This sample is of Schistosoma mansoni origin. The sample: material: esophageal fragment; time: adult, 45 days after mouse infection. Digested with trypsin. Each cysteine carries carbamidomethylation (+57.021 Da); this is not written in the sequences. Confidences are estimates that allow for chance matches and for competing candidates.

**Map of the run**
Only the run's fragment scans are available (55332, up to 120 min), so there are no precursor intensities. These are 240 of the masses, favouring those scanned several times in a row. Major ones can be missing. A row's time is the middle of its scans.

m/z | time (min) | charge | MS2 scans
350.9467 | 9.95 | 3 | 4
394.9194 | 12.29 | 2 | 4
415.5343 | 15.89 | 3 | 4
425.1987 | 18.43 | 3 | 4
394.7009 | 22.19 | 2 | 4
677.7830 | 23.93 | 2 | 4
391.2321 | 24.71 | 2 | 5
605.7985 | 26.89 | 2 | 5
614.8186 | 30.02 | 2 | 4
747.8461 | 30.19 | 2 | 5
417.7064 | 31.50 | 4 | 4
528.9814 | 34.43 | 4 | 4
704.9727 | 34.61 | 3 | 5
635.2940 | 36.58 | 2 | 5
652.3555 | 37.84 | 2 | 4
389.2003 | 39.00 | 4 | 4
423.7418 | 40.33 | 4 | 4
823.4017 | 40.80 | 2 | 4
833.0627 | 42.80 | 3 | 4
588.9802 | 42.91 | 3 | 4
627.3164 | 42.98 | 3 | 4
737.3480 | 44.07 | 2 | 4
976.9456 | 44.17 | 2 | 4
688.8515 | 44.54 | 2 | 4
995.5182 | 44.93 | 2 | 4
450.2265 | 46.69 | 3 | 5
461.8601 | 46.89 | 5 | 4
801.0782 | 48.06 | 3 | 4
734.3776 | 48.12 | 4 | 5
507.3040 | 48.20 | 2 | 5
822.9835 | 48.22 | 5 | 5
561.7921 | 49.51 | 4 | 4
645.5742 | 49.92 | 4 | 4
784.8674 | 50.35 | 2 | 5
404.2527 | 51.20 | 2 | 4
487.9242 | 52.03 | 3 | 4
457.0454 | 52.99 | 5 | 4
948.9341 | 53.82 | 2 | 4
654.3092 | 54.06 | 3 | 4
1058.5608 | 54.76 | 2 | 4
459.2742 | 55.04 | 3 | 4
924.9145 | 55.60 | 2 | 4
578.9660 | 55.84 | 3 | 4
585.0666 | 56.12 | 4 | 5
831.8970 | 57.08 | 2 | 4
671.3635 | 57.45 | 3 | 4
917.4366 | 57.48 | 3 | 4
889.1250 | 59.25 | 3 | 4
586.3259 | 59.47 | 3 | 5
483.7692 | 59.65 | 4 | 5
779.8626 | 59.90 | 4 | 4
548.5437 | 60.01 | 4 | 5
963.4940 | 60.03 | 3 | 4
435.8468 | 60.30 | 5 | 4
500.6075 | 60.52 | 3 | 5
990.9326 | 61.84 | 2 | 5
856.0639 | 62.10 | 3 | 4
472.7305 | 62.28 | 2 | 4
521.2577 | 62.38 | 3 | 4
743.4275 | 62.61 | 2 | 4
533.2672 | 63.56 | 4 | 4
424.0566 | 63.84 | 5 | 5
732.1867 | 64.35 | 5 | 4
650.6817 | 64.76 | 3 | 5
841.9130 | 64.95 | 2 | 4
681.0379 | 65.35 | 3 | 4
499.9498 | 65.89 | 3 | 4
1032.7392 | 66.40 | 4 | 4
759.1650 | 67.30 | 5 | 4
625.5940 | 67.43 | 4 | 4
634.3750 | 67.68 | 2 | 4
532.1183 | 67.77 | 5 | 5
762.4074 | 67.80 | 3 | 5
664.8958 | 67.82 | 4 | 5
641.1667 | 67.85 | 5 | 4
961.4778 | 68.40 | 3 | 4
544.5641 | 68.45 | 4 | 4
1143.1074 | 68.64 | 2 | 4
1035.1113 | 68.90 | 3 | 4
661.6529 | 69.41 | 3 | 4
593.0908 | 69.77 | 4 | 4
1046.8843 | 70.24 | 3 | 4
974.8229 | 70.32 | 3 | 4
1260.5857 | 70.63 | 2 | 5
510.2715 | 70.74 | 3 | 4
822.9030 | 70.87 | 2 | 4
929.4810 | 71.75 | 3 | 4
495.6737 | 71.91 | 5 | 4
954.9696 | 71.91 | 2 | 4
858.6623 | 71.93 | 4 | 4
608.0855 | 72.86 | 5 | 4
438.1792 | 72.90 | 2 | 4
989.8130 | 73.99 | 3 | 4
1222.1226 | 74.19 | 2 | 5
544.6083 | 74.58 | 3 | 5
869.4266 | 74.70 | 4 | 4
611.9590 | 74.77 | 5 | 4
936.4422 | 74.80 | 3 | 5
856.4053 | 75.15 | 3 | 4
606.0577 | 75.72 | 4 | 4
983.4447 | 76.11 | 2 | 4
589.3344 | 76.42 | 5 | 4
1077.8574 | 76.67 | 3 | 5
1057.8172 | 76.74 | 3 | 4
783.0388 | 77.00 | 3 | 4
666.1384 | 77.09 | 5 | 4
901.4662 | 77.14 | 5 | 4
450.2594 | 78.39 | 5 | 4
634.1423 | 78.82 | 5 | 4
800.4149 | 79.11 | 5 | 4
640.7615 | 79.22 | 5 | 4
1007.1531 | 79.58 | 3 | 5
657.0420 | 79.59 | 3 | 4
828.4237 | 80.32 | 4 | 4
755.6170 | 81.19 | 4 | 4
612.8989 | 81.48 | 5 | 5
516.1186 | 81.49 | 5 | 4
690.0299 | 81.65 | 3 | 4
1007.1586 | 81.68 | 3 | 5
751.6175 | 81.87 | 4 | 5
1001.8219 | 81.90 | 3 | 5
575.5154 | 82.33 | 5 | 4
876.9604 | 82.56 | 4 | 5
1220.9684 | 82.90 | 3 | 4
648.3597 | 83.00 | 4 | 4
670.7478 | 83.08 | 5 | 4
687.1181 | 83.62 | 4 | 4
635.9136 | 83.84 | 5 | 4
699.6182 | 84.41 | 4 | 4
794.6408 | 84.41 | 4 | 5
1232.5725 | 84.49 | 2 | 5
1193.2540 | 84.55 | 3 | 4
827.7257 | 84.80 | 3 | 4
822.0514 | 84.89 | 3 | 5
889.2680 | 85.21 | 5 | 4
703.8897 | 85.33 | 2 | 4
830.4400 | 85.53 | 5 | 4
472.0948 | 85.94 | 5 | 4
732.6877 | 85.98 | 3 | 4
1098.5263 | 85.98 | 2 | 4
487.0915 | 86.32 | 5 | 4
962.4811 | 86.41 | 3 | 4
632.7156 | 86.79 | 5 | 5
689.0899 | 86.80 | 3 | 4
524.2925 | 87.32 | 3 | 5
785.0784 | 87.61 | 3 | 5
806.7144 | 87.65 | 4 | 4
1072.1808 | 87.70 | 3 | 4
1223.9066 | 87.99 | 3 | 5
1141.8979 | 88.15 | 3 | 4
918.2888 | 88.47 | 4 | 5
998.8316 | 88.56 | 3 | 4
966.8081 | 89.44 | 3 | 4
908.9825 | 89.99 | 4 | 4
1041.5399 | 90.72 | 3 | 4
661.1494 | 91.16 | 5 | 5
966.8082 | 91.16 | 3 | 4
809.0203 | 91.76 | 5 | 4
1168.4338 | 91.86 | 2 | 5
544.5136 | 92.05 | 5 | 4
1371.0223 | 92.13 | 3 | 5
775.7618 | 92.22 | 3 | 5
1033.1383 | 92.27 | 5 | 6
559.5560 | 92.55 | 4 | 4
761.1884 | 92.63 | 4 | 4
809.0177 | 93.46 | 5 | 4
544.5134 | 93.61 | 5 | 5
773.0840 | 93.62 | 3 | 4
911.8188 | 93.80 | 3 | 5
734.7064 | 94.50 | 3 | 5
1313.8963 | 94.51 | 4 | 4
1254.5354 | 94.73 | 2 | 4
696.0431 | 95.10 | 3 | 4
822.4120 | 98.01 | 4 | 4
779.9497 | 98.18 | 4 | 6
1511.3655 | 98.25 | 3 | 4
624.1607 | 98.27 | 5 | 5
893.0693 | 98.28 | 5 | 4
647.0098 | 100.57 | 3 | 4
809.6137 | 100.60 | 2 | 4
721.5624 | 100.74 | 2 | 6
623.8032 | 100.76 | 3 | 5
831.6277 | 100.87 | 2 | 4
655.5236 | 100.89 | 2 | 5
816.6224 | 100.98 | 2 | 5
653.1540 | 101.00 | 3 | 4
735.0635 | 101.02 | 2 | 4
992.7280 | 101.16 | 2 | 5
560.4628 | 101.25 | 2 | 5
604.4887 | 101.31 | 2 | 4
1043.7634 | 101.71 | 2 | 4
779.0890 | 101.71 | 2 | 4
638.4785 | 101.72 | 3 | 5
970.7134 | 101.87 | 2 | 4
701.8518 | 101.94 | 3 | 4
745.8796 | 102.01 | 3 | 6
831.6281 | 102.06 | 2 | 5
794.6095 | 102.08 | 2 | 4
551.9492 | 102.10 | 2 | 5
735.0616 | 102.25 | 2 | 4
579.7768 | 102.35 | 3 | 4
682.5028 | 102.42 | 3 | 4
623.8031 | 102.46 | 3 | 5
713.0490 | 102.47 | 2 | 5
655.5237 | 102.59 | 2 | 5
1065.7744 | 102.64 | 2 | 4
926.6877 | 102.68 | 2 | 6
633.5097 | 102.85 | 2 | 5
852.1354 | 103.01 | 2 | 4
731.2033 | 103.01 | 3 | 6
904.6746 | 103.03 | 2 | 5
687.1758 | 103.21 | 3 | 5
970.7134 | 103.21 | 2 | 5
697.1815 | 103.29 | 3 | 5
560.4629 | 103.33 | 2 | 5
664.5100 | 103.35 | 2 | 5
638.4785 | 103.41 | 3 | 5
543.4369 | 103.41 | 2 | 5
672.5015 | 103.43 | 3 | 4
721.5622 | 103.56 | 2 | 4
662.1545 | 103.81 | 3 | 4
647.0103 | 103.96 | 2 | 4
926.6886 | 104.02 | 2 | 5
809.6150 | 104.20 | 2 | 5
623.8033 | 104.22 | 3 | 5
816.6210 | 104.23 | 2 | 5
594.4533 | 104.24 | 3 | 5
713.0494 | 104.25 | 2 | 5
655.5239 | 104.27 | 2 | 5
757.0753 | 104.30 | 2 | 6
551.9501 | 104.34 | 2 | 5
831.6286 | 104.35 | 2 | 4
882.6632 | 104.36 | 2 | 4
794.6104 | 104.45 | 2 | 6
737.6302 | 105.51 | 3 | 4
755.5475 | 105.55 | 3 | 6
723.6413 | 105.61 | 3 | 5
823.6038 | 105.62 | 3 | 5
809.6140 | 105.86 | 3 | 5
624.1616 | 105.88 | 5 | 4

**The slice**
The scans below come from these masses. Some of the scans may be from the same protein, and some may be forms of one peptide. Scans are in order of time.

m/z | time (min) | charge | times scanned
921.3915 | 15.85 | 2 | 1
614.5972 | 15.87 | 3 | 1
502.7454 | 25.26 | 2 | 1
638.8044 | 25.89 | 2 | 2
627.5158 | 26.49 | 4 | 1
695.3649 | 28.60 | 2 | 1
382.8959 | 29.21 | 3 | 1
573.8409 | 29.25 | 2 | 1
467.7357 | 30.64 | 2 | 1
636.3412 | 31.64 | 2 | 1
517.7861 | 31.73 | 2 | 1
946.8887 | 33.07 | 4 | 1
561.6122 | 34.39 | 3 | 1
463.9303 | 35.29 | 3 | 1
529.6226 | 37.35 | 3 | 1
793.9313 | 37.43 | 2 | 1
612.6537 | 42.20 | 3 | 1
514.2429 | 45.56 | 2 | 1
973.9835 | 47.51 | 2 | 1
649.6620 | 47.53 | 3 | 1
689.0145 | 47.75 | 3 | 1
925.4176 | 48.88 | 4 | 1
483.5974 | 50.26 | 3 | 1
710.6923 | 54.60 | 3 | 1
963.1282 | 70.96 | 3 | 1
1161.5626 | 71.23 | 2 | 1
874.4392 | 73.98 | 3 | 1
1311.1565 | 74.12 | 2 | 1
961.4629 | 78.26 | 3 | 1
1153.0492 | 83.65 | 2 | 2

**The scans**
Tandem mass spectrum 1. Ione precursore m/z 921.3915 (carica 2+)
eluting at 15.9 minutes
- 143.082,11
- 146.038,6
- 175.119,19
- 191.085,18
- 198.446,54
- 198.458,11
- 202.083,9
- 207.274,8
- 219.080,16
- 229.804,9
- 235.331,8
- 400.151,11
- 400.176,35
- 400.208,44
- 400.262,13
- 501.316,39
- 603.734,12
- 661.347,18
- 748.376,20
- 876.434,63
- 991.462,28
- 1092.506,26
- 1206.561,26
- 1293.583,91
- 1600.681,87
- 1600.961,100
Top hit: SMNSESNTDQSCPTKR
Certainty: 0.99
Other candidates: none in contention
Peaks accounted for: y(1)+ (175.119), a(2)+ (191.085), internal-NS (202.083), b(2)+ (219.080), y(4)+ (501.316), y(5)+ (661.347), y(6)+ (748.376), y(7)+ (876.434), y(8)+ (991.462), y(9)+ (1092.506), y(10)+ (1206.561), y(11)+ (1293.583)

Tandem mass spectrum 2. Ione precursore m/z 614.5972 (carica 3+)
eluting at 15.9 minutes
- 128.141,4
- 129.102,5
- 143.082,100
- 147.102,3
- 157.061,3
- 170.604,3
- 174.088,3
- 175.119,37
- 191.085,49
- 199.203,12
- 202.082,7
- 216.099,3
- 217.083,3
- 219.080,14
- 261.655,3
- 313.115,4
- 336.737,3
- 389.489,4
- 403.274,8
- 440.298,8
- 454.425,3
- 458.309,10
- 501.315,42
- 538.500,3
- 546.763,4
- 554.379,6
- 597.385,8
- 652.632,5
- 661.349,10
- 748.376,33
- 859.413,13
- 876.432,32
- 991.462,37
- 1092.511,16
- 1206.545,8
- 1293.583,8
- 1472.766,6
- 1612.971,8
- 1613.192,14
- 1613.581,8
Same neutral mass as scan 1, in a different charge state and at about the same time. Recurring here: that scan's y(4)+, y(5)+, y(6)+, y(7)+, y(8)+, y(9)+, y(10)+ and y(11)+.
Top hit: SMNSESNTDQSCPTKR
Certainty: 0.99
Other candidates: none in contention
Peaks accounted for: internal-NS-CO (174.088), y(1)+ (175.119), a(2)+ (191.085), internal-NS (202.082), internal-NT (216.099), internal-SE (217.083), b(2)+ (219.080), y(4)+ (501.315), y(9)++ (546.763), y(5)+ (661.349), y(6)+ (748.376), y(7)-NH3+ (859.413), y(7)+ (876.432), y(8)+ (991.462), y(9)+ (1092.511), y(10)+ (1206.545), y(11)+ (1293.583)

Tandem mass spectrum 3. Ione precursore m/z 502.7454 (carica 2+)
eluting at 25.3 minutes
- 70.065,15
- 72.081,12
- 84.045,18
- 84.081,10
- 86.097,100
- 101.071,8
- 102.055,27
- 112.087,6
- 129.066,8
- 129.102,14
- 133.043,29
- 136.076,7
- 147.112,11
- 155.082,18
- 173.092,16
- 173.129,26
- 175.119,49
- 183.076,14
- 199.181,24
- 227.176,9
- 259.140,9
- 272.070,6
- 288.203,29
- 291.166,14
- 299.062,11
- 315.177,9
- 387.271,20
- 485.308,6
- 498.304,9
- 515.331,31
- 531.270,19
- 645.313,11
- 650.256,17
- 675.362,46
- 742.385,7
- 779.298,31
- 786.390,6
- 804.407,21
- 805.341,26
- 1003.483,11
Top hit: EAECQVLR
Certainty: 0.99
Other candidates: none in contention
Peaks accounted for: V immonium (72.081), E-H2O immonium (84.045), L/I immonium (86.097), Q immonium (101.071), a(1)+ (102.055), R-NH3 immonium (112.087), C(cam) immonium (133.043), a(2)+ (173.092), y(1)+ (175.119), b(2)-H2O+ (183.076), y(2)+ (288.203), y(3)+ (387.271), y(4)-NH3+ (498.304), y(4)+ (515.331), y(5)+ (675.362), y(6)-H2O+ (786.390), y(6)+ (804.407)

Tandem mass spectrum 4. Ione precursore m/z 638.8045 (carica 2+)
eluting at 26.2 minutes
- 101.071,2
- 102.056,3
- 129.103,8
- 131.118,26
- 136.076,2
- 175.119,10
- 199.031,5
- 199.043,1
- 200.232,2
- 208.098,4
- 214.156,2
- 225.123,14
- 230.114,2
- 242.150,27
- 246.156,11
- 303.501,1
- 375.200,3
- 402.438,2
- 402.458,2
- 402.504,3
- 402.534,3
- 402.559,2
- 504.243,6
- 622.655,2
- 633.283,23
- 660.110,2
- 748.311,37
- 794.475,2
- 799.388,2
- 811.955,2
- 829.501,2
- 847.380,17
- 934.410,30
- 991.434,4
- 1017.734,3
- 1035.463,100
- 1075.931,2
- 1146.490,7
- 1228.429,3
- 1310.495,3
Top hit: LQTSVDEEEAR
Certainty: 0.99
Other candidates: none in contention
Peaks accounted for: Q immonium (101.071), E immonium (102.056), y(1)+ (175.119), a(2)+ (214.156), b(2)-NH3+ (225.123), internal-QT (230.114), b(2)+ (242.150), y(2)+ (246.156), y(3)+ (375.200), y(4)+ (504.243), y(5)+ (633.283), y(6)+ (748.311), y(7)+ (847.380), y(8)+ (934.410), y(9)+ (1035.463), y(10)-NH3+ (1146.490)

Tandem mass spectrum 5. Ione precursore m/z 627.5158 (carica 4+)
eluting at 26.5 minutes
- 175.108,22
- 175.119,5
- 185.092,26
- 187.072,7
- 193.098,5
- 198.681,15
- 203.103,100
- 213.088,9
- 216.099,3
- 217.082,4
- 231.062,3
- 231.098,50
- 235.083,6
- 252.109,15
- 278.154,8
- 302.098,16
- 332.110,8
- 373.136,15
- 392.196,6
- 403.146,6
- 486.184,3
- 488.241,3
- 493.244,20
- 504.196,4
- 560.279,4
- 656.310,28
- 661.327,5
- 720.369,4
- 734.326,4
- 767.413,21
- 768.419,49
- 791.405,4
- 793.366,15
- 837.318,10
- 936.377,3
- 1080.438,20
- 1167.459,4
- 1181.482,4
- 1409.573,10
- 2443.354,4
Top hit: TETTDDAINHNNTGDDHYTNMK
Certainty: 0.90
Other candidates: none in contention
Peaks accounted for: internal-DA (187.072), a(2)+ (203.103), b(2)-H2O+ (213.088), internal-NT (216.099), internal-TD (217.082), internal-DD (231.062), b(2)+ (231.098), internal-NH (252.109), y(2)+ (278.154), internal-DDA (302.098), internal-TDD (332.110), y(3)+ (392.196), internal-TDDA (403.146), y(4)+ (493.244), y(5)+ (656.310), y(6)+ (793.366), y(9)+ (1080.438), y(10)+ (1181.482), y(12)+ (1409.573)

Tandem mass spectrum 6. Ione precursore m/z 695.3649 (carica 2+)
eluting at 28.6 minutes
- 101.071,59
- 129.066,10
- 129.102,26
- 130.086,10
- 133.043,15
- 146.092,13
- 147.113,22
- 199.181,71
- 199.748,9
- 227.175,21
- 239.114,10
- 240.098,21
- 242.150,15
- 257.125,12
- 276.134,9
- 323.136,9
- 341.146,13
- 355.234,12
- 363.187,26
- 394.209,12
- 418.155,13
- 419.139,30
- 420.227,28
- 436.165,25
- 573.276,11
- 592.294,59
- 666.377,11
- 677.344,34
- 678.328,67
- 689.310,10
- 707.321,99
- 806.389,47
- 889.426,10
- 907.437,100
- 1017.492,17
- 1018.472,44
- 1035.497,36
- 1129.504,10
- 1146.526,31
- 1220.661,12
Top hit: LLQQTVDTQSEK
Certainty: 0.99
Other candidates: none in contention
Peaks accounted for: Q immonium (101.071), y(1)-H2O+ (129.102), y(1)-NH3+ (130.086), y(1)+ (147.113), a(2)+ (199.181), b(2)+ (227.175), internal-LQ (242.150), internal-QQ (257.125), b(3)+ (355.234), y(3)+ (363.187), y(10)-H2O++ (573.276), y(5)+ (592.294), b(6)-NH3+ (666.377), y(6)-H2O+ (689.310), y(6)+ (707.321), y(7)+ (806.389), y(8)-H2O+ (889.426), y(8)+ (907.437), y(9)-H2O+ (1017.492), y(9)-NH3+ (1018.472), y(9)+ (1035.497), y(10)-NH3+ (1146.526)

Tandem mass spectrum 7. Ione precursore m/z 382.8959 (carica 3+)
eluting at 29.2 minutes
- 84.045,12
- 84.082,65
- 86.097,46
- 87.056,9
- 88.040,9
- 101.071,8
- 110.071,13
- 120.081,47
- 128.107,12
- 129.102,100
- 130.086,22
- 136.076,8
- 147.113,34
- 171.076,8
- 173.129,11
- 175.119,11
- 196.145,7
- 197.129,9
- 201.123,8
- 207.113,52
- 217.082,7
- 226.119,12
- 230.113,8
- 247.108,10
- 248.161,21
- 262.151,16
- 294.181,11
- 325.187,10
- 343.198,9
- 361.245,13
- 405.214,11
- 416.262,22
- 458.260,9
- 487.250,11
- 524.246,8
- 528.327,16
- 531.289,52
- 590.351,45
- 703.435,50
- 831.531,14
Top hit: VTDKLTQLTK
Certainty: 0.99
Other candidates: none in contention
Peaks accounted for: Q-NH3 immonium (84.045), K-NH3 immonium (84.082), L/I immonium (86.097), D immonium (88.040), Q immonium (101.071), y(1)-H2O+ (129.102), y(1)-NH3+ (130.086), y(1)+ (147.113), a(2)+ (173.129), b(2)+ (201.123), y(2)+ (248.161), internal-LTQ-H2O (325.187), internal-LTQ (343.198), y(3)+ (361.245), internal-TDKL (458.260), y(5)+ (590.351), y(6)+ (703.435), y(7)+ (831.531)

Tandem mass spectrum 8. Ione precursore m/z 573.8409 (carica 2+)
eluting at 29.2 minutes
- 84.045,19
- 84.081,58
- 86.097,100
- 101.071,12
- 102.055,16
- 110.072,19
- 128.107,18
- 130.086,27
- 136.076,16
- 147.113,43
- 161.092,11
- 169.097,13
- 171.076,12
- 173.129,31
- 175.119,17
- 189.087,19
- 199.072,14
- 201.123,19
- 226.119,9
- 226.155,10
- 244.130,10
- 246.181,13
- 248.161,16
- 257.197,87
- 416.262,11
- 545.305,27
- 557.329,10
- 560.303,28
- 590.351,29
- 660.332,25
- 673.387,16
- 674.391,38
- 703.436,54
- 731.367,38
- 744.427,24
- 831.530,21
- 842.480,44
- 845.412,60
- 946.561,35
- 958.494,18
The same neutral mass as scan 7, at another charge and at about the same time. Shared peaks include that scan's b(2)+, y(1)+, y(2)+, y(5)+, y(6)+ and y(7)+.
Top hit: VTDKLTQLTK
Certainty: 0.99
Other candidates: none in contention
Peaks accounted for: Q-NH3 immonium (84.045), K-NH3 immonium (84.081), L/I immonium (86.097), Q immonium (101.071), y(1)-NH3+ (130.086), y(1)+ (147.113), a(2)+ (173.129), b(2)+ (201.123), y(2)+ (248.161), b(5)+ (557.329), y(5)+ (590.351), y(6)+ (703.436), y(7)+ (831.530), y(8)+ (946.561)

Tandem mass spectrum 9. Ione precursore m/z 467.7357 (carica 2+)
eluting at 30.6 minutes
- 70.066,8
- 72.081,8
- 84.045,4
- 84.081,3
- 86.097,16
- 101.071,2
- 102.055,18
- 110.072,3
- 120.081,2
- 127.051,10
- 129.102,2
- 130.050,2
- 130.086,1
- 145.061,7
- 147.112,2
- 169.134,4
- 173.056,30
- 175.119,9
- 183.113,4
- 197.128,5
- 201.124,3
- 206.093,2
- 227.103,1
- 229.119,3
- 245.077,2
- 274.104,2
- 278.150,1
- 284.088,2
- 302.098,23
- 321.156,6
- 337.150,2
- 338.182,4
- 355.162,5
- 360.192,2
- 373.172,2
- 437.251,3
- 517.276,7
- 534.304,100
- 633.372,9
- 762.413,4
Top hit: GDEVPVYR
Certainty: 0.99
Other candidates: none in contention
Peaks accounted for: P immonium (70.066), V immonium (72.081), E-H2O immonium (84.045), E immonium (102.055), a(2)+ (145.061), internal-VP-CO (169.134), b(2)+ (173.056), y(1)+ (175.119), internal-VP (197.128), internal-EV-CO (201.124), internal-EV (229.119), internal-DE (245.077), a(3)+ (274.104), b(3)-H2O+ (284.088), b(3)+ (302.098), y(2)-NH3+ (321.156), y(2)+ (338.182), internal-PVY (360.192), y(3)+ (437.251), y(4)-NH3+ (517.276), y(4)+ (534.304), y(5)+ (633.372), y(6)+ (762.413)

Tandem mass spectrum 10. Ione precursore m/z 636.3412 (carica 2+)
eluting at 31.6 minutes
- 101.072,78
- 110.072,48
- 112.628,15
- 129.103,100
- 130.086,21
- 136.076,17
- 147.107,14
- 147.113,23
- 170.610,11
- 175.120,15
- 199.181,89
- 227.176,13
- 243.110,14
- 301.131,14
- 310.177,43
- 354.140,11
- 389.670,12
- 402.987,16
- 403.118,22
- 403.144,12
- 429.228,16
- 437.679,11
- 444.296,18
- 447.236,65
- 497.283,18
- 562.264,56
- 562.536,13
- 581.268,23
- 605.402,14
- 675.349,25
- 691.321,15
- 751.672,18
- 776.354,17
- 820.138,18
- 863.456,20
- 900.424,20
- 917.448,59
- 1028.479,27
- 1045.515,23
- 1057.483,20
Top hit: LLQNQIDHYK
Certainty: 0.99
Other candidates: none in contention
Peaks accounted for: Q immonium (101.072), H immonium (110.072), y(1)-H2O+ (129.103), y(1)-NH3+ (130.086), Y immonium (136.076), y(1)+ (147.113), a(2)+ (199.181), b(2)+ (227.176), internal-QN (243.110), internal-HY (301.131), y(2)+ (310.177), y(3)-H2O+ (429.228), y(3)+ (447.236), y(4)+ (562.264), y(5)+ (675.349), y(7)-NH3+ (900.424), y(7)+ (917.448), y(8)-NH3+ (1028.479), y(8)+ (1045.515)

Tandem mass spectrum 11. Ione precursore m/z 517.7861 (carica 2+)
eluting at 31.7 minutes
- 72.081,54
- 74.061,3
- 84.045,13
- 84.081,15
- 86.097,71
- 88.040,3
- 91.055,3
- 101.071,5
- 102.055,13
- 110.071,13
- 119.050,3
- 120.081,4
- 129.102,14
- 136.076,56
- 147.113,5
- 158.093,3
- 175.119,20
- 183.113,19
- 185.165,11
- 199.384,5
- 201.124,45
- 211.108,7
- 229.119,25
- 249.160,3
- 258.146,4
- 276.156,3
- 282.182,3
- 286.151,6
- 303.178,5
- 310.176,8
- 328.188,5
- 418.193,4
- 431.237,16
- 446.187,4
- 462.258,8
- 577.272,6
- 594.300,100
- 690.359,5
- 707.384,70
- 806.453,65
Top hit: EVVIYQQR
Certainty: 0.99
Other candidates: none in contention
Peaks accounted for: V immonium (72.081), E-H2O immonium (84.045), L/I immonium (86.097), Q immonium (101.071), a(1)+ (102.055), Y immonium (136.076), y(1)-NH3+ (158.093), y(1)+ (175.119), a(2)+ (201.124), b(2)-H2O+ (211.108), b(2)+ (229.119), y(2)-NH3+ (286.151), y(2)+ (303.178), b(3)-H2O+ (310.176), b(3)+ (328.188), y(3)+ (431.237), y(4)-NH3+ (577.272), y(4)+ (594.300), y(5)-NH3+ (690.359), y(5)+ (707.384), y(6)+ (806.453)

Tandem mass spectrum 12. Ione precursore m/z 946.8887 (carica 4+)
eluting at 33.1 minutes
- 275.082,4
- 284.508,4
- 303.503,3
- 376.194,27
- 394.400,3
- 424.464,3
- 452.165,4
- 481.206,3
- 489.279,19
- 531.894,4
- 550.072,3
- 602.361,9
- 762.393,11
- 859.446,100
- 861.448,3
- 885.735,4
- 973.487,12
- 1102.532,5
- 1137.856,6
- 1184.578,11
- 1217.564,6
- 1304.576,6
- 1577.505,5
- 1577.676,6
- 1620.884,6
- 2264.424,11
Top hit: TKLNDADSHDDQNCNYSNNNCSDENPCLINSR
Certainty: 0.90
Other candidates: none in contention
Peaks accounted for: internal-NC (275.082), y(3)+ (376.194), y(4)+ (489.279), y(5)+ (602.361), y(6)+ (762.393), y(7)+ (859.446), y(8)+ (973.487), y(9)+ (1102.532), y(10)+ (1217.564), y(11)+ (1304.576)

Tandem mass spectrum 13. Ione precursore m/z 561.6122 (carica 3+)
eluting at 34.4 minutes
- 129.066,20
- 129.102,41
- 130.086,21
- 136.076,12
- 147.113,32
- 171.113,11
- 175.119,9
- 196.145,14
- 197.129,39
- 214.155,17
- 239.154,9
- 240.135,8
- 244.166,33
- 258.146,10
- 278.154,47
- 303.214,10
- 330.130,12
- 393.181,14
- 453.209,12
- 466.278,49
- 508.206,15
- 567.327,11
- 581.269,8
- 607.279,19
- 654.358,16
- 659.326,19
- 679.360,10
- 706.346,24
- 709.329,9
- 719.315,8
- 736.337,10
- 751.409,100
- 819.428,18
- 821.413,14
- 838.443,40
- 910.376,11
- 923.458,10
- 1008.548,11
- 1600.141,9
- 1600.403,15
Top hit: QINDQHQIVVDDMK
Certainty: 0.99
Other candidates: none in contention
Peaks accounted for: y(1)-H2O+ (129.102), y(1)-NH3+ (130.086), y(1)+ (147.113), a(2)+ (214.155), y(2)+ (278.154), internal-VDD (330.130), y(3)+ (393.181), b(4)-H2O+ (453.209), y(4)+ (508.206), b(5)-H2O+ (581.269), y(5)+ (607.279), y(6)+ (706.346), b(6)-NH3+ (719.315), b(6)+ (736.337), y(7)+ (819.428)
Probable second peptide in the scan: LGLSPSTPPPR/2 at m/z 561.32, with b(2)+ (171.113), y(1)+ (175.119), y(4)+ (466.278), y(5)+ (567.327), y(6)+ (654.358), y(7)+ (751.409), y(8)+ (838.443), y(10)+ (1008.548)

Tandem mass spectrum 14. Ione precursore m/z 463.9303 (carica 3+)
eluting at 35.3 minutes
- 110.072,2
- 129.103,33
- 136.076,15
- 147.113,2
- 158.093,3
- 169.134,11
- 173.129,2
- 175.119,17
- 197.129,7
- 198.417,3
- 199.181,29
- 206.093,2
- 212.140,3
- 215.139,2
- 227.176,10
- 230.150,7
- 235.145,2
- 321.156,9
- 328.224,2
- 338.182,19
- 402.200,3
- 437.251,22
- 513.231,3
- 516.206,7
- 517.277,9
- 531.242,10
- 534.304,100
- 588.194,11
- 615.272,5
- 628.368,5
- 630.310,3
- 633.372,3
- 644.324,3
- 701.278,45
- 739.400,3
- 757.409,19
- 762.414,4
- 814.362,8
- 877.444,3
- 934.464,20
Relative to scan 9, the neutral mass is about 455.31 Da heavier. The peaks in common include scan 9's y(1)+, y(2)+, y(3)+, y(4)+, y(5)+ and y(6)+. Shifted by that mass: that scan's b(2)+ to 628.368 (b(6)+ here), b(3)+ to 757.409 (b(7)+ here).
Top hit: ILTKGDEVPVYR
Certainty: 0.99
Other candidates: none in contention
Peaks accounted for: Y immonium (136.076), y(1)-NH3+ (158.093), internal-VP-CO (169.134), y(1)+ (175.119), internal-VP (197.129), a(2)+ (199.181), internal-TK-H2O (212.140), internal-LT (215.139), b(2)+ (227.176), internal-TK (230.150), y(2)-NH3+ (321.156), b(3)+ (328.224), y(2)+ (338.182), internal-TKGD (402.200), y(3)+ (437.251), y(4)-NH3+ (517.277), y(4)+ (534.304), b(6)+ (628.368), y(5)+ (633.372), b(7)-H2O+ (739.400), b(7)+ (757.409), y(6)+ (762.414), y(7)+ (877.444), y(8)+ (934.464)

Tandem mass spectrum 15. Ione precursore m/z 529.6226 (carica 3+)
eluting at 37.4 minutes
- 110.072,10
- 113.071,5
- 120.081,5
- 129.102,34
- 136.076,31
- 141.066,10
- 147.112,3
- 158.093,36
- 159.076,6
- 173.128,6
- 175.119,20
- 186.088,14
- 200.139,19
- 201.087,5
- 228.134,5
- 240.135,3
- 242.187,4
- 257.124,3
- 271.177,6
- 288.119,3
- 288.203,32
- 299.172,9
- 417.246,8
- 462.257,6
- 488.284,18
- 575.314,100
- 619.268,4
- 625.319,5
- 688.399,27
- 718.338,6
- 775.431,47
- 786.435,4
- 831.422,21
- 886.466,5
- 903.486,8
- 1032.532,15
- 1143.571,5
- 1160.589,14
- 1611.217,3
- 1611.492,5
Top hit: NALKQEQSLSAELR
Certainty: 0.99
Other candidates: none in contention
Peaks accounted for: internal-SA-H2O (141.066), a(2)+ (158.093), internal-SA (159.076), y(1)+ (175.119), b(2)+ (186.088), internal-AE (201.087), internal-LK (242.187), a(3)+ (271.177), internal-SAE (288.119), y(2)+ (288.203), b(3)+ (299.172), y(3)+ (417.246), y(4)+ (488.284), y(5)+ (575.314), y(6)+ (688.399), y(7)+ (775.431), y(8)-NH3+ (886.466), y(8)+ (903.486), y(9)+ (1032.532), y(10)-NH3+ (1143.571), y(10)+ (1160.589)

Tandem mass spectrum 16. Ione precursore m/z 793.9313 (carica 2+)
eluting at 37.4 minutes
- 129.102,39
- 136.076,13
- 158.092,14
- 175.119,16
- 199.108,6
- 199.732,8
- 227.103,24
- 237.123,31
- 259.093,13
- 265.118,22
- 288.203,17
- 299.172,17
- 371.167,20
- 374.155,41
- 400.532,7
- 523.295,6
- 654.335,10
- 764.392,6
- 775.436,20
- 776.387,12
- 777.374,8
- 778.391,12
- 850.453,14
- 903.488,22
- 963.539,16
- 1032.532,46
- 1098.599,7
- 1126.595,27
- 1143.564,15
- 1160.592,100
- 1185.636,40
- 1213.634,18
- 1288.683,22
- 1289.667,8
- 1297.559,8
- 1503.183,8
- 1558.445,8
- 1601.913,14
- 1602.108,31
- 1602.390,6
Same neutral mass as scan 15, at another charge and at about the same time. Recurring here: that scan's b(3)+, y(1)+, y(2)+, y(7)+, y(8)+, y(9)+ and y(10)+.
Top hit: NALKQEQSLSAELR
Certainty: 0.99
Other candidates: none in contention
Peaks accounted for: a(2)+ (158.092), y(1)+ (175.119), y(2)+ (288.203), b(3)+ (299.172), y(7)+ (775.436), y(8)+ (903.488), y(9)+ (1032.532), y(10)-NH3+ (1143.564), y(10)+ (1160.592), y(11)+ (1288.683)

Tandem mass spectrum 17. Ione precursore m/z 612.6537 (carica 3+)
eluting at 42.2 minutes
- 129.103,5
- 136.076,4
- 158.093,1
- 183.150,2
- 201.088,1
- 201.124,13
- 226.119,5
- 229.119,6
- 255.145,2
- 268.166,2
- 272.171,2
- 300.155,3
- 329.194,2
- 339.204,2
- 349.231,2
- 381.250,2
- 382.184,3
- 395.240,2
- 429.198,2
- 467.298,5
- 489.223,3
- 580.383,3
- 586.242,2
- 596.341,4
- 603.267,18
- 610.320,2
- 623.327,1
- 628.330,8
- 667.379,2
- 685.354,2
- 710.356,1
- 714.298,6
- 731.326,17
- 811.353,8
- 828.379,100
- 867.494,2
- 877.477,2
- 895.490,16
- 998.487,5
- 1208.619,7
Top hit: DLAEKAPIGIPQNCGPR
Certainty: 0.99
Other candidates: none in contention
Peaks accounted for: y(1)-NH3+ (158.093), internal-AE (201.088), a(2)+ (201.124), internal-PQ (226.119), b(2)+ (229.119), y(2)-NH3+ (255.145), internal-PIG (268.166), y(2)+ (272.171), b(3)+ (300.155), y(3)+ (329.194), internal-IPQ (339.204), internal-PIGI (381.250), b(4)+ (429.198), y(4)+ (489.223), y(5)-NH3+ (586.242), y(5)+ (603.267), b(6)-H2O+ (610.320), b(6)+ (628.330), y(6)-NH3+ (714.298), y(6)+ (731.326), y(7)-NH3+ (811.353), y(7)+ (828.379), a(9)+ (867.494), b(9)-H2O+ (877.477), b(9)+ (895.490), y(9)+ (998.487), y(11)+ (1208.619)

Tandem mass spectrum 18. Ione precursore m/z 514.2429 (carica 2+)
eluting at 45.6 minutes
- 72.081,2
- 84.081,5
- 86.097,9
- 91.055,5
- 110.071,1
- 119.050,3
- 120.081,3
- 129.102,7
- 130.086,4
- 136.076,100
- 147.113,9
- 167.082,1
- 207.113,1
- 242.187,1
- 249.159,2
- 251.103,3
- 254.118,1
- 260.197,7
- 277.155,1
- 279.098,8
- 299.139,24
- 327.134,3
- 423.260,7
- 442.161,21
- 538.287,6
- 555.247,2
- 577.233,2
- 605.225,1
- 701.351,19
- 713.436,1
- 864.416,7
Top hit: YYYDYLK
Certainty: 0.99
Other candidates: none in contention
Peaks accounted for: K-NH3 immonium (84.081), L/I immonium (86.097), y(1)-H2O+ (129.102), y(1)-NH3+ (130.086), Y immonium (136.076), y(1)+ (147.113), y(2)-H2O+ (242.187), internal-YL-CO (249.159), internal-YD-CO (251.103), y(2)+ (260.197), internal-YL (277.155), internal-YD (279.098), a(2)+ (299.139), b(2)+ (327.134), y(3)+ (423.260), internal-YYD (442.161), y(4)+ (538.287), internal-YDYL (555.247), a(4)+ (577.233), b(4)+ (605.225), y(5)+ (701.351), y(6)+ (864.416)

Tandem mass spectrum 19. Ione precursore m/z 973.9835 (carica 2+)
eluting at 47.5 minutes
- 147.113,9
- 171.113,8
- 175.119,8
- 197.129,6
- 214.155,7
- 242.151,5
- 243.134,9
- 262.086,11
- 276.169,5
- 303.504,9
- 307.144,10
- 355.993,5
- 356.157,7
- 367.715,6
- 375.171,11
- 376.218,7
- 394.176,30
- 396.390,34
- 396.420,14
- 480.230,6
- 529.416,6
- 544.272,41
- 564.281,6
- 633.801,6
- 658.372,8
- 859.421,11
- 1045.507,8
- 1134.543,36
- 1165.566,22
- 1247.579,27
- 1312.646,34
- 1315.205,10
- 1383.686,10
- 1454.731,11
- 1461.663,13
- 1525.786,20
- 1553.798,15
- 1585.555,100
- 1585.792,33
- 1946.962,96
Top hit: LEMNREPTVLEAAVSCK
Certainty: 0.90
Other candidates: none in contention
Peaks accounted for: y(1)+ (147.113), internal-AAV (242.151), b(2)+ (243.134), y(2)+ (307.144), y(3)+ (394.176), y(5)+ (564.281), b(11)+ (1312.646), b(12)+ (1383.686), b(13)+ (1454.731), b(14)+ (1553.798), parent+ (1946.962)
Probable second peptide in the scan: SANTIDVSDSVDSLPNADK/2 at m/z 974.46, with y(5)+ (544.272), y(8)+ (859.421), y(12)+ (1247.579), y(14)+ (1461.663)

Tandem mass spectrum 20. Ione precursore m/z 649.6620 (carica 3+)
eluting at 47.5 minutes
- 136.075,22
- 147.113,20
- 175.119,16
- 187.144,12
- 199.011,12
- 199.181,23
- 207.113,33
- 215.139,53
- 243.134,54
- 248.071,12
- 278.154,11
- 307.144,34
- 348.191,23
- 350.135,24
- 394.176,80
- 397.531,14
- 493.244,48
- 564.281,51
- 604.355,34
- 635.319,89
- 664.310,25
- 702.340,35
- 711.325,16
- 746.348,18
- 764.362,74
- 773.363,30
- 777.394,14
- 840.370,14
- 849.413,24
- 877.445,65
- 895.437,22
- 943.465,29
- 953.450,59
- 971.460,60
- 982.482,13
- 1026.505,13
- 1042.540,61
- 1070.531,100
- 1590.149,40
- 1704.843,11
The same neutral mass as scan 19, in a different charge state and at about the same time. Recurring here: that scan's b(2)+, y(1)+, y(2)+, y(3)+ and y(5)+.
Top hit: LEMNREPTVLEAAVSCK
Certainty: 0.99
Other candidates: none in contention
Peaks accounted for: y(1)+ (147.113), a(2)+ (215.139), b(2)+ (243.134), internal-SC (248.071), y(2)+ (307.144), y(3)+ (394.176), y(4)+ (493.244), y(5)+ (564.281), y(6)+ (635.319), y(7)-H2O+ (746.348), y(7)+ (764.362), b(6)+ (773.363), y(8)+ (877.445), a(8)+ (943.465), b(8)-H2O+ (953.450), b(8)+ (971.460), a(9)+ (1042.540), b(9)+ (1070.531), y(15)+ (1704.843)

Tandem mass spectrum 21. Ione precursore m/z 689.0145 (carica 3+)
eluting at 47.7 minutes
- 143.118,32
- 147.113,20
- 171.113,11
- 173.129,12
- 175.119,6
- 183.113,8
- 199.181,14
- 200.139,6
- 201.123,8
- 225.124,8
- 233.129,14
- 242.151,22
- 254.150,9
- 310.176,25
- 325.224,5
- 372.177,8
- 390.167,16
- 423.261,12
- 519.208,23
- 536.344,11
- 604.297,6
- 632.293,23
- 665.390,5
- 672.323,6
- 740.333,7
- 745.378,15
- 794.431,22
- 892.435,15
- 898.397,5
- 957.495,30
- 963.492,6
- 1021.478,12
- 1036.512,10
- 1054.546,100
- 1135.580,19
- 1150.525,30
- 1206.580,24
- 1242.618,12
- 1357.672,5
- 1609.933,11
Top hit: LGTVNSHNSTPYEELLYK
Certainty: 0.99
Other candidates: none in contention
Peaks accounted for: a(2)+ (143.118), y(1)+ (147.113), b(2)+ (171.113), internal-TV-CO (173.129), internal-TV-H2O (183.113), internal-TV (201.123), b(3)-H2O+ (254.150), y(2)+ (310.176), internal-EEL (372.177), internal-PYE (390.167), y(3)+ (423.261), internal-PYEE (519.208), y(4)+ (536.344), internal-PYEEL (632.293), y(5)+ (665.390), internal-PYEELL (745.378), y(6)+ (794.431), b(9)-H2O+ (892.435), y(7)+ (957.495), y(8)+ (1054.546), y(10)+ (1242.618)

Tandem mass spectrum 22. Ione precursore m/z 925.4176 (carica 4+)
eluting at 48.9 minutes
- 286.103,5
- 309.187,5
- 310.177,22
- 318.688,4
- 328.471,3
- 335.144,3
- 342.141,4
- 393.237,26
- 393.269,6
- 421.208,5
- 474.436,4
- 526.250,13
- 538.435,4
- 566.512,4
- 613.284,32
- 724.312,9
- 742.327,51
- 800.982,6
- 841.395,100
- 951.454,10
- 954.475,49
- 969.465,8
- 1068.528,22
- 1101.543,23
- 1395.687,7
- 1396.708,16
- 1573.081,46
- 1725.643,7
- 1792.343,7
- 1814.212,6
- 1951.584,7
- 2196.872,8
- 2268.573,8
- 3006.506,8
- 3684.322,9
Top hit: SSSINHETIVQMNDHTDQTESDQFIVESSEYK
Certainty: 0.90
Other candidates: none in contention
Peaks accounted for: y(2)+ (310.177), y(3)-H2O+ (421.208), y(4)+ (526.250), y(5)+ (613.284), y(6)-H2O+ (724.312), y(6)+ (742.327), y(7)+ (841.395), b(9)-H2O+ (951.454), y(8)+ (954.475), b(9)+ (969.465), b(10)+ (1068.528), y(9)+ (1101.543)

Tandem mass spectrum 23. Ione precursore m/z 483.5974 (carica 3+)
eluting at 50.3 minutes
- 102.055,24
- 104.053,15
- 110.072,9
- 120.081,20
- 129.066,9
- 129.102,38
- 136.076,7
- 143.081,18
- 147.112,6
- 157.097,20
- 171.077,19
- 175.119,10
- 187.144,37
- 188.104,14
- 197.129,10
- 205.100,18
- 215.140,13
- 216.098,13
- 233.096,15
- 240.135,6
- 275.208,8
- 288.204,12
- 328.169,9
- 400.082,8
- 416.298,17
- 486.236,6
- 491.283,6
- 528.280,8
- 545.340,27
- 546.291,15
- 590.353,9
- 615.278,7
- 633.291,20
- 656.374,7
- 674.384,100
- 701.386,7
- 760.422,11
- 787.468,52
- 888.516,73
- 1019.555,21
Top hit: NTLTMTIEELRK
Certainty: 0.99
Other candidates: none in contention
Peaks accounted for: E immonium (102.055), M immonium (104.053), y(1)-H2O+ (129.102), y(1)+ (147.112), internal-TL-CO (187.144), a(2)+ (188.104), internal-TL-H2O (197.129), internal-TM-CO (205.100), internal-TL (215.140), b(2)+ (216.098), internal-TM (233.096), y(3)+ (416.298), internal-EELR (528.280), y(4)+ (545.340), y(5)-H2O+ (656.374), y(5)+ (674.384), y(6)+ (787.468), y(7)+ (888.516), y(8)+ (1019.555)

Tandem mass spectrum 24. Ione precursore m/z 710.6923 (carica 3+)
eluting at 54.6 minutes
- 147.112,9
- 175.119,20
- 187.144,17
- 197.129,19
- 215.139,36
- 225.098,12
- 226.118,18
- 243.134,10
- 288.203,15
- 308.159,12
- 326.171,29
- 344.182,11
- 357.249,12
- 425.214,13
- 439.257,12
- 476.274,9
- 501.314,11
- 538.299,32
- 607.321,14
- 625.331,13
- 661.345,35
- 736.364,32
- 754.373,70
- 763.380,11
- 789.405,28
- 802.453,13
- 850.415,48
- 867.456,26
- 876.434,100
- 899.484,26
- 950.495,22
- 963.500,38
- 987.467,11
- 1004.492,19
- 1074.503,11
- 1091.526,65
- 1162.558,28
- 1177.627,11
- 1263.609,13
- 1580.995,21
Top hit: HSSILSELTASQSQCNVLR
Certainty: 0.99
Other candidates: none in contention
Peaks accounted for: y(1)+ (175.119), internal-LT-CO (187.144), internal-LT-H2O (197.129), internal-LT (215.139), b(2)+ (225.098), internal-EL (243.134), y(2)+ (288.203), internal-ELT-H2O (326.171), internal-ELT (344.182), b(4)+ (425.214), y(4)+ (501.314), b(5)+ (538.299), b(6)-H2O+ (607.321), b(6)+ (625.331), y(5)+ (661.345), b(7)-H2O+ (736.364), b(7)+ (754.373), y(6)+ (789.405), b(8)+ (867.456), y(7)+ (876.434), b(9)-H2O+ (950.495), y(8)-NH3+ (987.467), y(8)+ (1004.492), y(9)-NH3+ (1074.503), y(9)+ (1091.526), y(10)+ (1162.558), y(11)+ (1263.609)

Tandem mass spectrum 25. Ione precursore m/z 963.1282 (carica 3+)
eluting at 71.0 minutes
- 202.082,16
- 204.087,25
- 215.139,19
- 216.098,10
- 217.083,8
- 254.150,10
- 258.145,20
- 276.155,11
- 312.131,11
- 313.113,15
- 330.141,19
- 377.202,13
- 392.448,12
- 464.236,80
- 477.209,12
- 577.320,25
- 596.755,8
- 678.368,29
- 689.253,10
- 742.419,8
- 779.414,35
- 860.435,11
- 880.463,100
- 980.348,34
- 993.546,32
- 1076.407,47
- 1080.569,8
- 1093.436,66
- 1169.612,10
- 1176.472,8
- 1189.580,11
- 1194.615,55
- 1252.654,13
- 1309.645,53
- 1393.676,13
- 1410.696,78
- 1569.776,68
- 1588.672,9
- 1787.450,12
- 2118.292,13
Top hit: NSQFNDCNLVATLTDNSLTTTISTEK
Certainty: 0.99
Other candidates: none in contention
Peaks accounted for: b(2)+ (202.082), internal-TL (215.139), internal-SQ (216.098), internal-TD (217.083), y(2)-H2O+ (258.145), y(2)+ (276.155), b(3)-H2O+ (312.131), b(3)-NH3+ (313.113), b(3)+ (330.141), y(3)+ (377.202), y(4)+ (464.236), b(4)+ (477.209), y(5)+ (577.320), y(6)+ (678.368), b(6)-NH3+ (689.253), y(7)+ (779.414), y(8)+ (880.463), b(8)+ (980.348), y(9)+ (993.546), b(9)-NH3+ (1076.407), y(10)+ (1080.569), b(9)+ (1093.436), y(11)+ (1194.615), y(12)+ (1309.645), y(13)-NH3+ (1393.676), y(13)+ (1410.696)

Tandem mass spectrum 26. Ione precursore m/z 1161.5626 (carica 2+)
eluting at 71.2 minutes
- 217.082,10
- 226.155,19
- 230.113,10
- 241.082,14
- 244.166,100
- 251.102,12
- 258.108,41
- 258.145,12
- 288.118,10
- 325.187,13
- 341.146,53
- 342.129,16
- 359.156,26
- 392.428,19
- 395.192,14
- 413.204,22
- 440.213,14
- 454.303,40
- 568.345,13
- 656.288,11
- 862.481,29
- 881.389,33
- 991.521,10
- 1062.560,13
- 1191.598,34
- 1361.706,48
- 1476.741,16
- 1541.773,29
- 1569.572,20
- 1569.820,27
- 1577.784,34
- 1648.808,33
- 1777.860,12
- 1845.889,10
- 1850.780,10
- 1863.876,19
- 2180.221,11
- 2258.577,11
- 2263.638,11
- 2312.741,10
Top hit: QETVSEATDGIEAEFFNPIPK
Certainty: 0.99
Other candidates: none in contention
Peaks accounted for: internal-SE (217.082), y(2)-H2O+ (226.155), a(2)+ (230.113), b(2)-NH3+ (241.082), y(2)+ (244.166), b(2)+ (258.108), internal-SEA (288.118), internal-NPI (325.187), b(3)-H2O+ (341.146), b(3)-NH3+ (342.129), b(3)+ (359.156), b(4)-H2O+ (440.213), y(4)+ (454.303), y(5)+ (568.345), b(6)-H2O+ (656.288), y(7)+ (862.481), y(8)+ (991.521), y(9)+ (1062.560), y(10)+ (1191.598), y(12)+ (1361.706), y(13)+ (1476.741), y(14)+ (1577.784), y(15)+ (1648.808), y(16)+ (1777.860)

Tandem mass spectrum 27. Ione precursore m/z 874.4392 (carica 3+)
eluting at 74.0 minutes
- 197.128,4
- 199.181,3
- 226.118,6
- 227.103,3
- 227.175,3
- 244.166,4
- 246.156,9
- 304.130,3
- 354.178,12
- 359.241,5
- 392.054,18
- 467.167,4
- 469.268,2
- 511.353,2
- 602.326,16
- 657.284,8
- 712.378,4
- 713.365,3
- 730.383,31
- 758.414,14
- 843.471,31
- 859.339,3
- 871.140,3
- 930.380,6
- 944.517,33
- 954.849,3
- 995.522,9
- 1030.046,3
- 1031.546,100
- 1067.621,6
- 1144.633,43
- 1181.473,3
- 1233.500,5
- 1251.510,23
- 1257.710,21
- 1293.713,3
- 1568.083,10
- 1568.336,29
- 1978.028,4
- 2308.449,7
Top hit: SSFPQQSTDSDAILLSTLQNEIAR
Certainty: 0.90
Other candidates: none in contention
Peaks accounted for: internal-IL-CO (199.181), internal-PQ (226.118), internal-IL (227.175), y(2)+ (246.156), b(3)-H2O+ (304.130), internal-PQQ (354.178), y(3)+ (359.241), y(5)+ (602.326), internal-PQQSTD (657.284), y(6)-H2O+ (712.378), y(6)-NH3+ (713.365), y(6)+ (730.383), y(7)+ (843.471), y(8)+ (944.517), y(9)+ (1031.546), y(10)+ (1144.633), b(12)-H2O+ (1233.500), b(12)+ (1251.510), y(11)+ (1257.710)

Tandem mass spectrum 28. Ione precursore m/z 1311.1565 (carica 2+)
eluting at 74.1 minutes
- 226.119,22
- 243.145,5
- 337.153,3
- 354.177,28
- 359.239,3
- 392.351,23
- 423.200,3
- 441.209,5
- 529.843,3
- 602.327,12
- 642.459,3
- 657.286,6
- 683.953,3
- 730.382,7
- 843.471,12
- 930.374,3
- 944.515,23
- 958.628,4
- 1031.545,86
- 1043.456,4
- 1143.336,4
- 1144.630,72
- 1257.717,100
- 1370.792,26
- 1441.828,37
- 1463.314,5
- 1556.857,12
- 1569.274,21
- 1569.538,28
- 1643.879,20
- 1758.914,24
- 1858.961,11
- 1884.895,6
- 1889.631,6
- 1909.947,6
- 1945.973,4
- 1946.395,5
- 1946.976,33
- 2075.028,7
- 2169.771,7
Same neutral mass as scan 27, in a different charge state and at about the same time. The peaks in common include scan 27's y(3)+, y(5)+, y(6)+, y(7)+, y(8)+, y(9)+, y(10)+ and y(11)+.
Top hit: SSFPQQSTDSDAILLSTLQNEIAR
Certainty: 0.99
Other candidates: none in contention
Peaks accounted for: internal-PQ (226.119), internal-PQQ (354.177), y(3)+ (359.239), internal-PQQS (441.209), y(5)+ (602.327), internal-PQQSTD (657.286), y(6)+ (730.382), y(7)+ (843.471), y(8)+ (944.515), y(9)+ (1031.545), y(10)+ (1144.630), y(11)+ (1257.717), y(12)+ (1370.792), y(13)+ (1441.828), y(14)+ (1556.857), y(15)+ (1643.879), y(16)+ (1758.914), y(18)+ (1946.976), y(19)+ (2075.028)

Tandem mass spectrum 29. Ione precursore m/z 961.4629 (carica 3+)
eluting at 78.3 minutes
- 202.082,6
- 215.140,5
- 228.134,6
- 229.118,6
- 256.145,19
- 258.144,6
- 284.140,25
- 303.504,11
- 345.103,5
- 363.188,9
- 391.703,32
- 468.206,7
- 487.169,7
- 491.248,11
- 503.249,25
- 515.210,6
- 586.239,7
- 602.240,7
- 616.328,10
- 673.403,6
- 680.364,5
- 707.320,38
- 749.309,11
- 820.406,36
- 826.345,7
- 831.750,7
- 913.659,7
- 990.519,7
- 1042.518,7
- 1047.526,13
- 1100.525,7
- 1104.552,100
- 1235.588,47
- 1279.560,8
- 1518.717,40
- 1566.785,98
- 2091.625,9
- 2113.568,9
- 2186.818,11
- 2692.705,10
Top hit: unknown

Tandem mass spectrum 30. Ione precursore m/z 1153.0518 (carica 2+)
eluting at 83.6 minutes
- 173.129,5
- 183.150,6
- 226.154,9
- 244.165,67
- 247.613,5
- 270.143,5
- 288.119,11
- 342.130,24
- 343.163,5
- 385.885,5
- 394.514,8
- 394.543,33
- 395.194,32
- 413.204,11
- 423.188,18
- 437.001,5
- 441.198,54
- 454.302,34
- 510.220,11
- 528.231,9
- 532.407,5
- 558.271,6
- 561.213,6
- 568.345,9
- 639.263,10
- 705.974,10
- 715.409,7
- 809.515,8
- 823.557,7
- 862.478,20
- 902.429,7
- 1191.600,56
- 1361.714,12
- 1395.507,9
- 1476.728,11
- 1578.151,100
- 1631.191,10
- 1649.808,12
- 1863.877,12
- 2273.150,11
Against scan 26, the neutral mass is about 17.02 Da lighter. The peaks in common include scan 26's y(2)+, y(4)+, y(5)+, y(7)+, y(10)+, y(12)+ and y(13)+. Shifted by that mass: scan 26's b(3)+ to 342.130.
Top hit: [Gln->pyro-Glu]-QETVSEATDGIEAEFFNPIPK
Certainty: 0.99
Other candidates: none in contention
Peaks accounted for: y(2)-H2O+ (226.154), y(2)+ (244.165), internal-SEA (288.119), b(3)+ (342.130), a(4)+ (413.204), b(4)-H2O+ (423.188), b(4)+ (441.198), y(4)+ (454.302), b(5)-H2O+ (510.220), b(5)+ (528.231), y(5)+ (568.345), b(6)-H2O+ (639.263), y(6)+ (715.409), y(7)+ (862.478), y(10)+ (1191.600), y(12)+ (1361.714), y(13)+ (1476.728)

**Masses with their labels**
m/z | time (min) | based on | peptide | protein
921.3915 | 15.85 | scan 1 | SMNSESNTDQSCPTKR | TMF_TATA_bd domain-containing protein (A0A3Q0KU06)
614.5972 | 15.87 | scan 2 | SMNSESNTDQSCPTKR | TMF_TATA_bd domain-containing protein (A0A3Q0KU06)
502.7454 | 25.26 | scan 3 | EAECQVLR | TMF_TATA_bd domain-containing protein (A0A3Q0KU06)
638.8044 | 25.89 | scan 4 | LQTSVDEEEAR | TMF_TATA_bd domain-containing protein (A0A3Q0KU06)
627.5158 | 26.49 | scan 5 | TETTDDAINHNNTGDDHYTNMK | TMF_TATA_bd domain-containing protein (A0A3Q0KU06)
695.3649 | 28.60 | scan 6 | LLQQTVDTQSEK | TMF_TATA_bd domain-containing protein (A0A3Q0KU06)
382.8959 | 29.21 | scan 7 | VTDKLTQLTK | proteasome endopeptidase complex (G4V926)
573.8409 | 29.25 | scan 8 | VTDKLTQLTK | proteasome endopeptidase complex (G4V926)
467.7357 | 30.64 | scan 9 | GDEVPVYR | proteasome endopeptidase complex (G4V926)
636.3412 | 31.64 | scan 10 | LLQNQIDHYK | TMF_TATA_bd domain-containing protein (A0A3Q0KU06)
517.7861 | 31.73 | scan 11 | EVVIYQQR | TMF_TATA_bd domain-containing protein (A0A3Q0KU06)
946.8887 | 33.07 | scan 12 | TKLNDADSHDDQNCNYSNNNCSDENPCLINSR | TMF_TATA_bd domain-containing protein (A0A3Q0KU06)
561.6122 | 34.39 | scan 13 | QINDQHQIVVDDMK | TMF_TATA_bd domain-containing protein (A0A3Q0KU06)
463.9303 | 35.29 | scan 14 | ILTKGDEVPVYR | proteasome endopeptidase complex (G4V926)
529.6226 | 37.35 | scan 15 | NALKQEQSLSAELR | TMF_TATA_bd domain-containing protein (A0A3Q0KU06)
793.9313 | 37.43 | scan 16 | NALKQEQSLSAELR | TMF_TATA_bd domain-containing protein (A0A3Q0KU06)
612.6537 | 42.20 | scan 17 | DLAEKAPIGIPQNCGPR | Uncharacterized protein (G4VQN7)
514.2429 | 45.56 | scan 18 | YYYDYLK | Uncharacterized protein (G4VQN7)
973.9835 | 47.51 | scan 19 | LEMNREPTVLEAAVSCK | proteasome endopeptidase complex (G4V926)
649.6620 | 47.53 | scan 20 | LEMNREPTVLEAAVSCK | proteasome endopeptidase complex (G4V926)
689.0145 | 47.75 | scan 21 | LGTVNSHNSTPYEELLYK | TMF_TATA_bd domain-containing protein (A0A3Q0KU06)
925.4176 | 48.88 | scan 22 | SSSINHETIVQMNDHTDQTESDQFIVESSEYK | TMF_TATA_bd domain-containing protein (A0A3Q0KU06)
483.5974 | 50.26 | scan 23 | NTLTMTIEELRK | TMF_TATA_bd domain-containing protein (A0A3Q0KU06)
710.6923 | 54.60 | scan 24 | HSSILSELTASQSQCNVLR | TMF_TATA_bd domain-containing protein (A0A3Q0KU06)
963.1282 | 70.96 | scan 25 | NSQFNDCNLVATLTDNSLTTTISTEK | TMF_TATA_bd domain-containing protein (A0A3Q0KU06)
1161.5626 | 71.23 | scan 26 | QETVSEATDGIEAEFFNPIPK | TMF_TATA_bd domain-containing protein (A0A3Q0KU06)
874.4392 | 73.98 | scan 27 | SSFPQQSTDSDAILLSTLQNEIAR | TMF_TATA_bd domain-containing protein (A0A3Q0KU06)
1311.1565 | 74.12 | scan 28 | SSFPQQSTDSDAILLSTLQNEIAR | TMF_TATA_bd domain-containing protein (A0A3Q0KU06)
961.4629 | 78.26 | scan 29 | unknown | -
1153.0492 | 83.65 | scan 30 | [Gln->pyro-Glu]-QETVSEATDGIEAEFFNPIPK | TMF_TATA_bd domain-containing protein (A0A3Q0KU06)

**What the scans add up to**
- Scans 1, 2, 3, 4, 5, 6, 10, 11, 12, 13, 15, 16, 21, 22, 23, 24, 25, 26, 27, 28 and 30: 17 peptides of TMF_TATA_bd domain-containing protein (A0A3Q0KU06). These scans cover residues 126-146, 245-260, 280-297, 366-373, 417-440, 444-451, 479-490, 575-593, 605-618, 707-748, 761-771, 805-842 and 894-961 of its 1039 residues.
- Scans 7, 8, 9, 14, 19 and 20: 4 peptides of proteasome endopeptidase complex (G4V926). These scans cover residues 55-64, 93-109 and 212-223 of its 225 residues.
- Scans 17 and 18: 2 peptides of Uncharacterized protein (G4VQN7). These scans cover residues 32-48 and 51-57 of its 70 residues.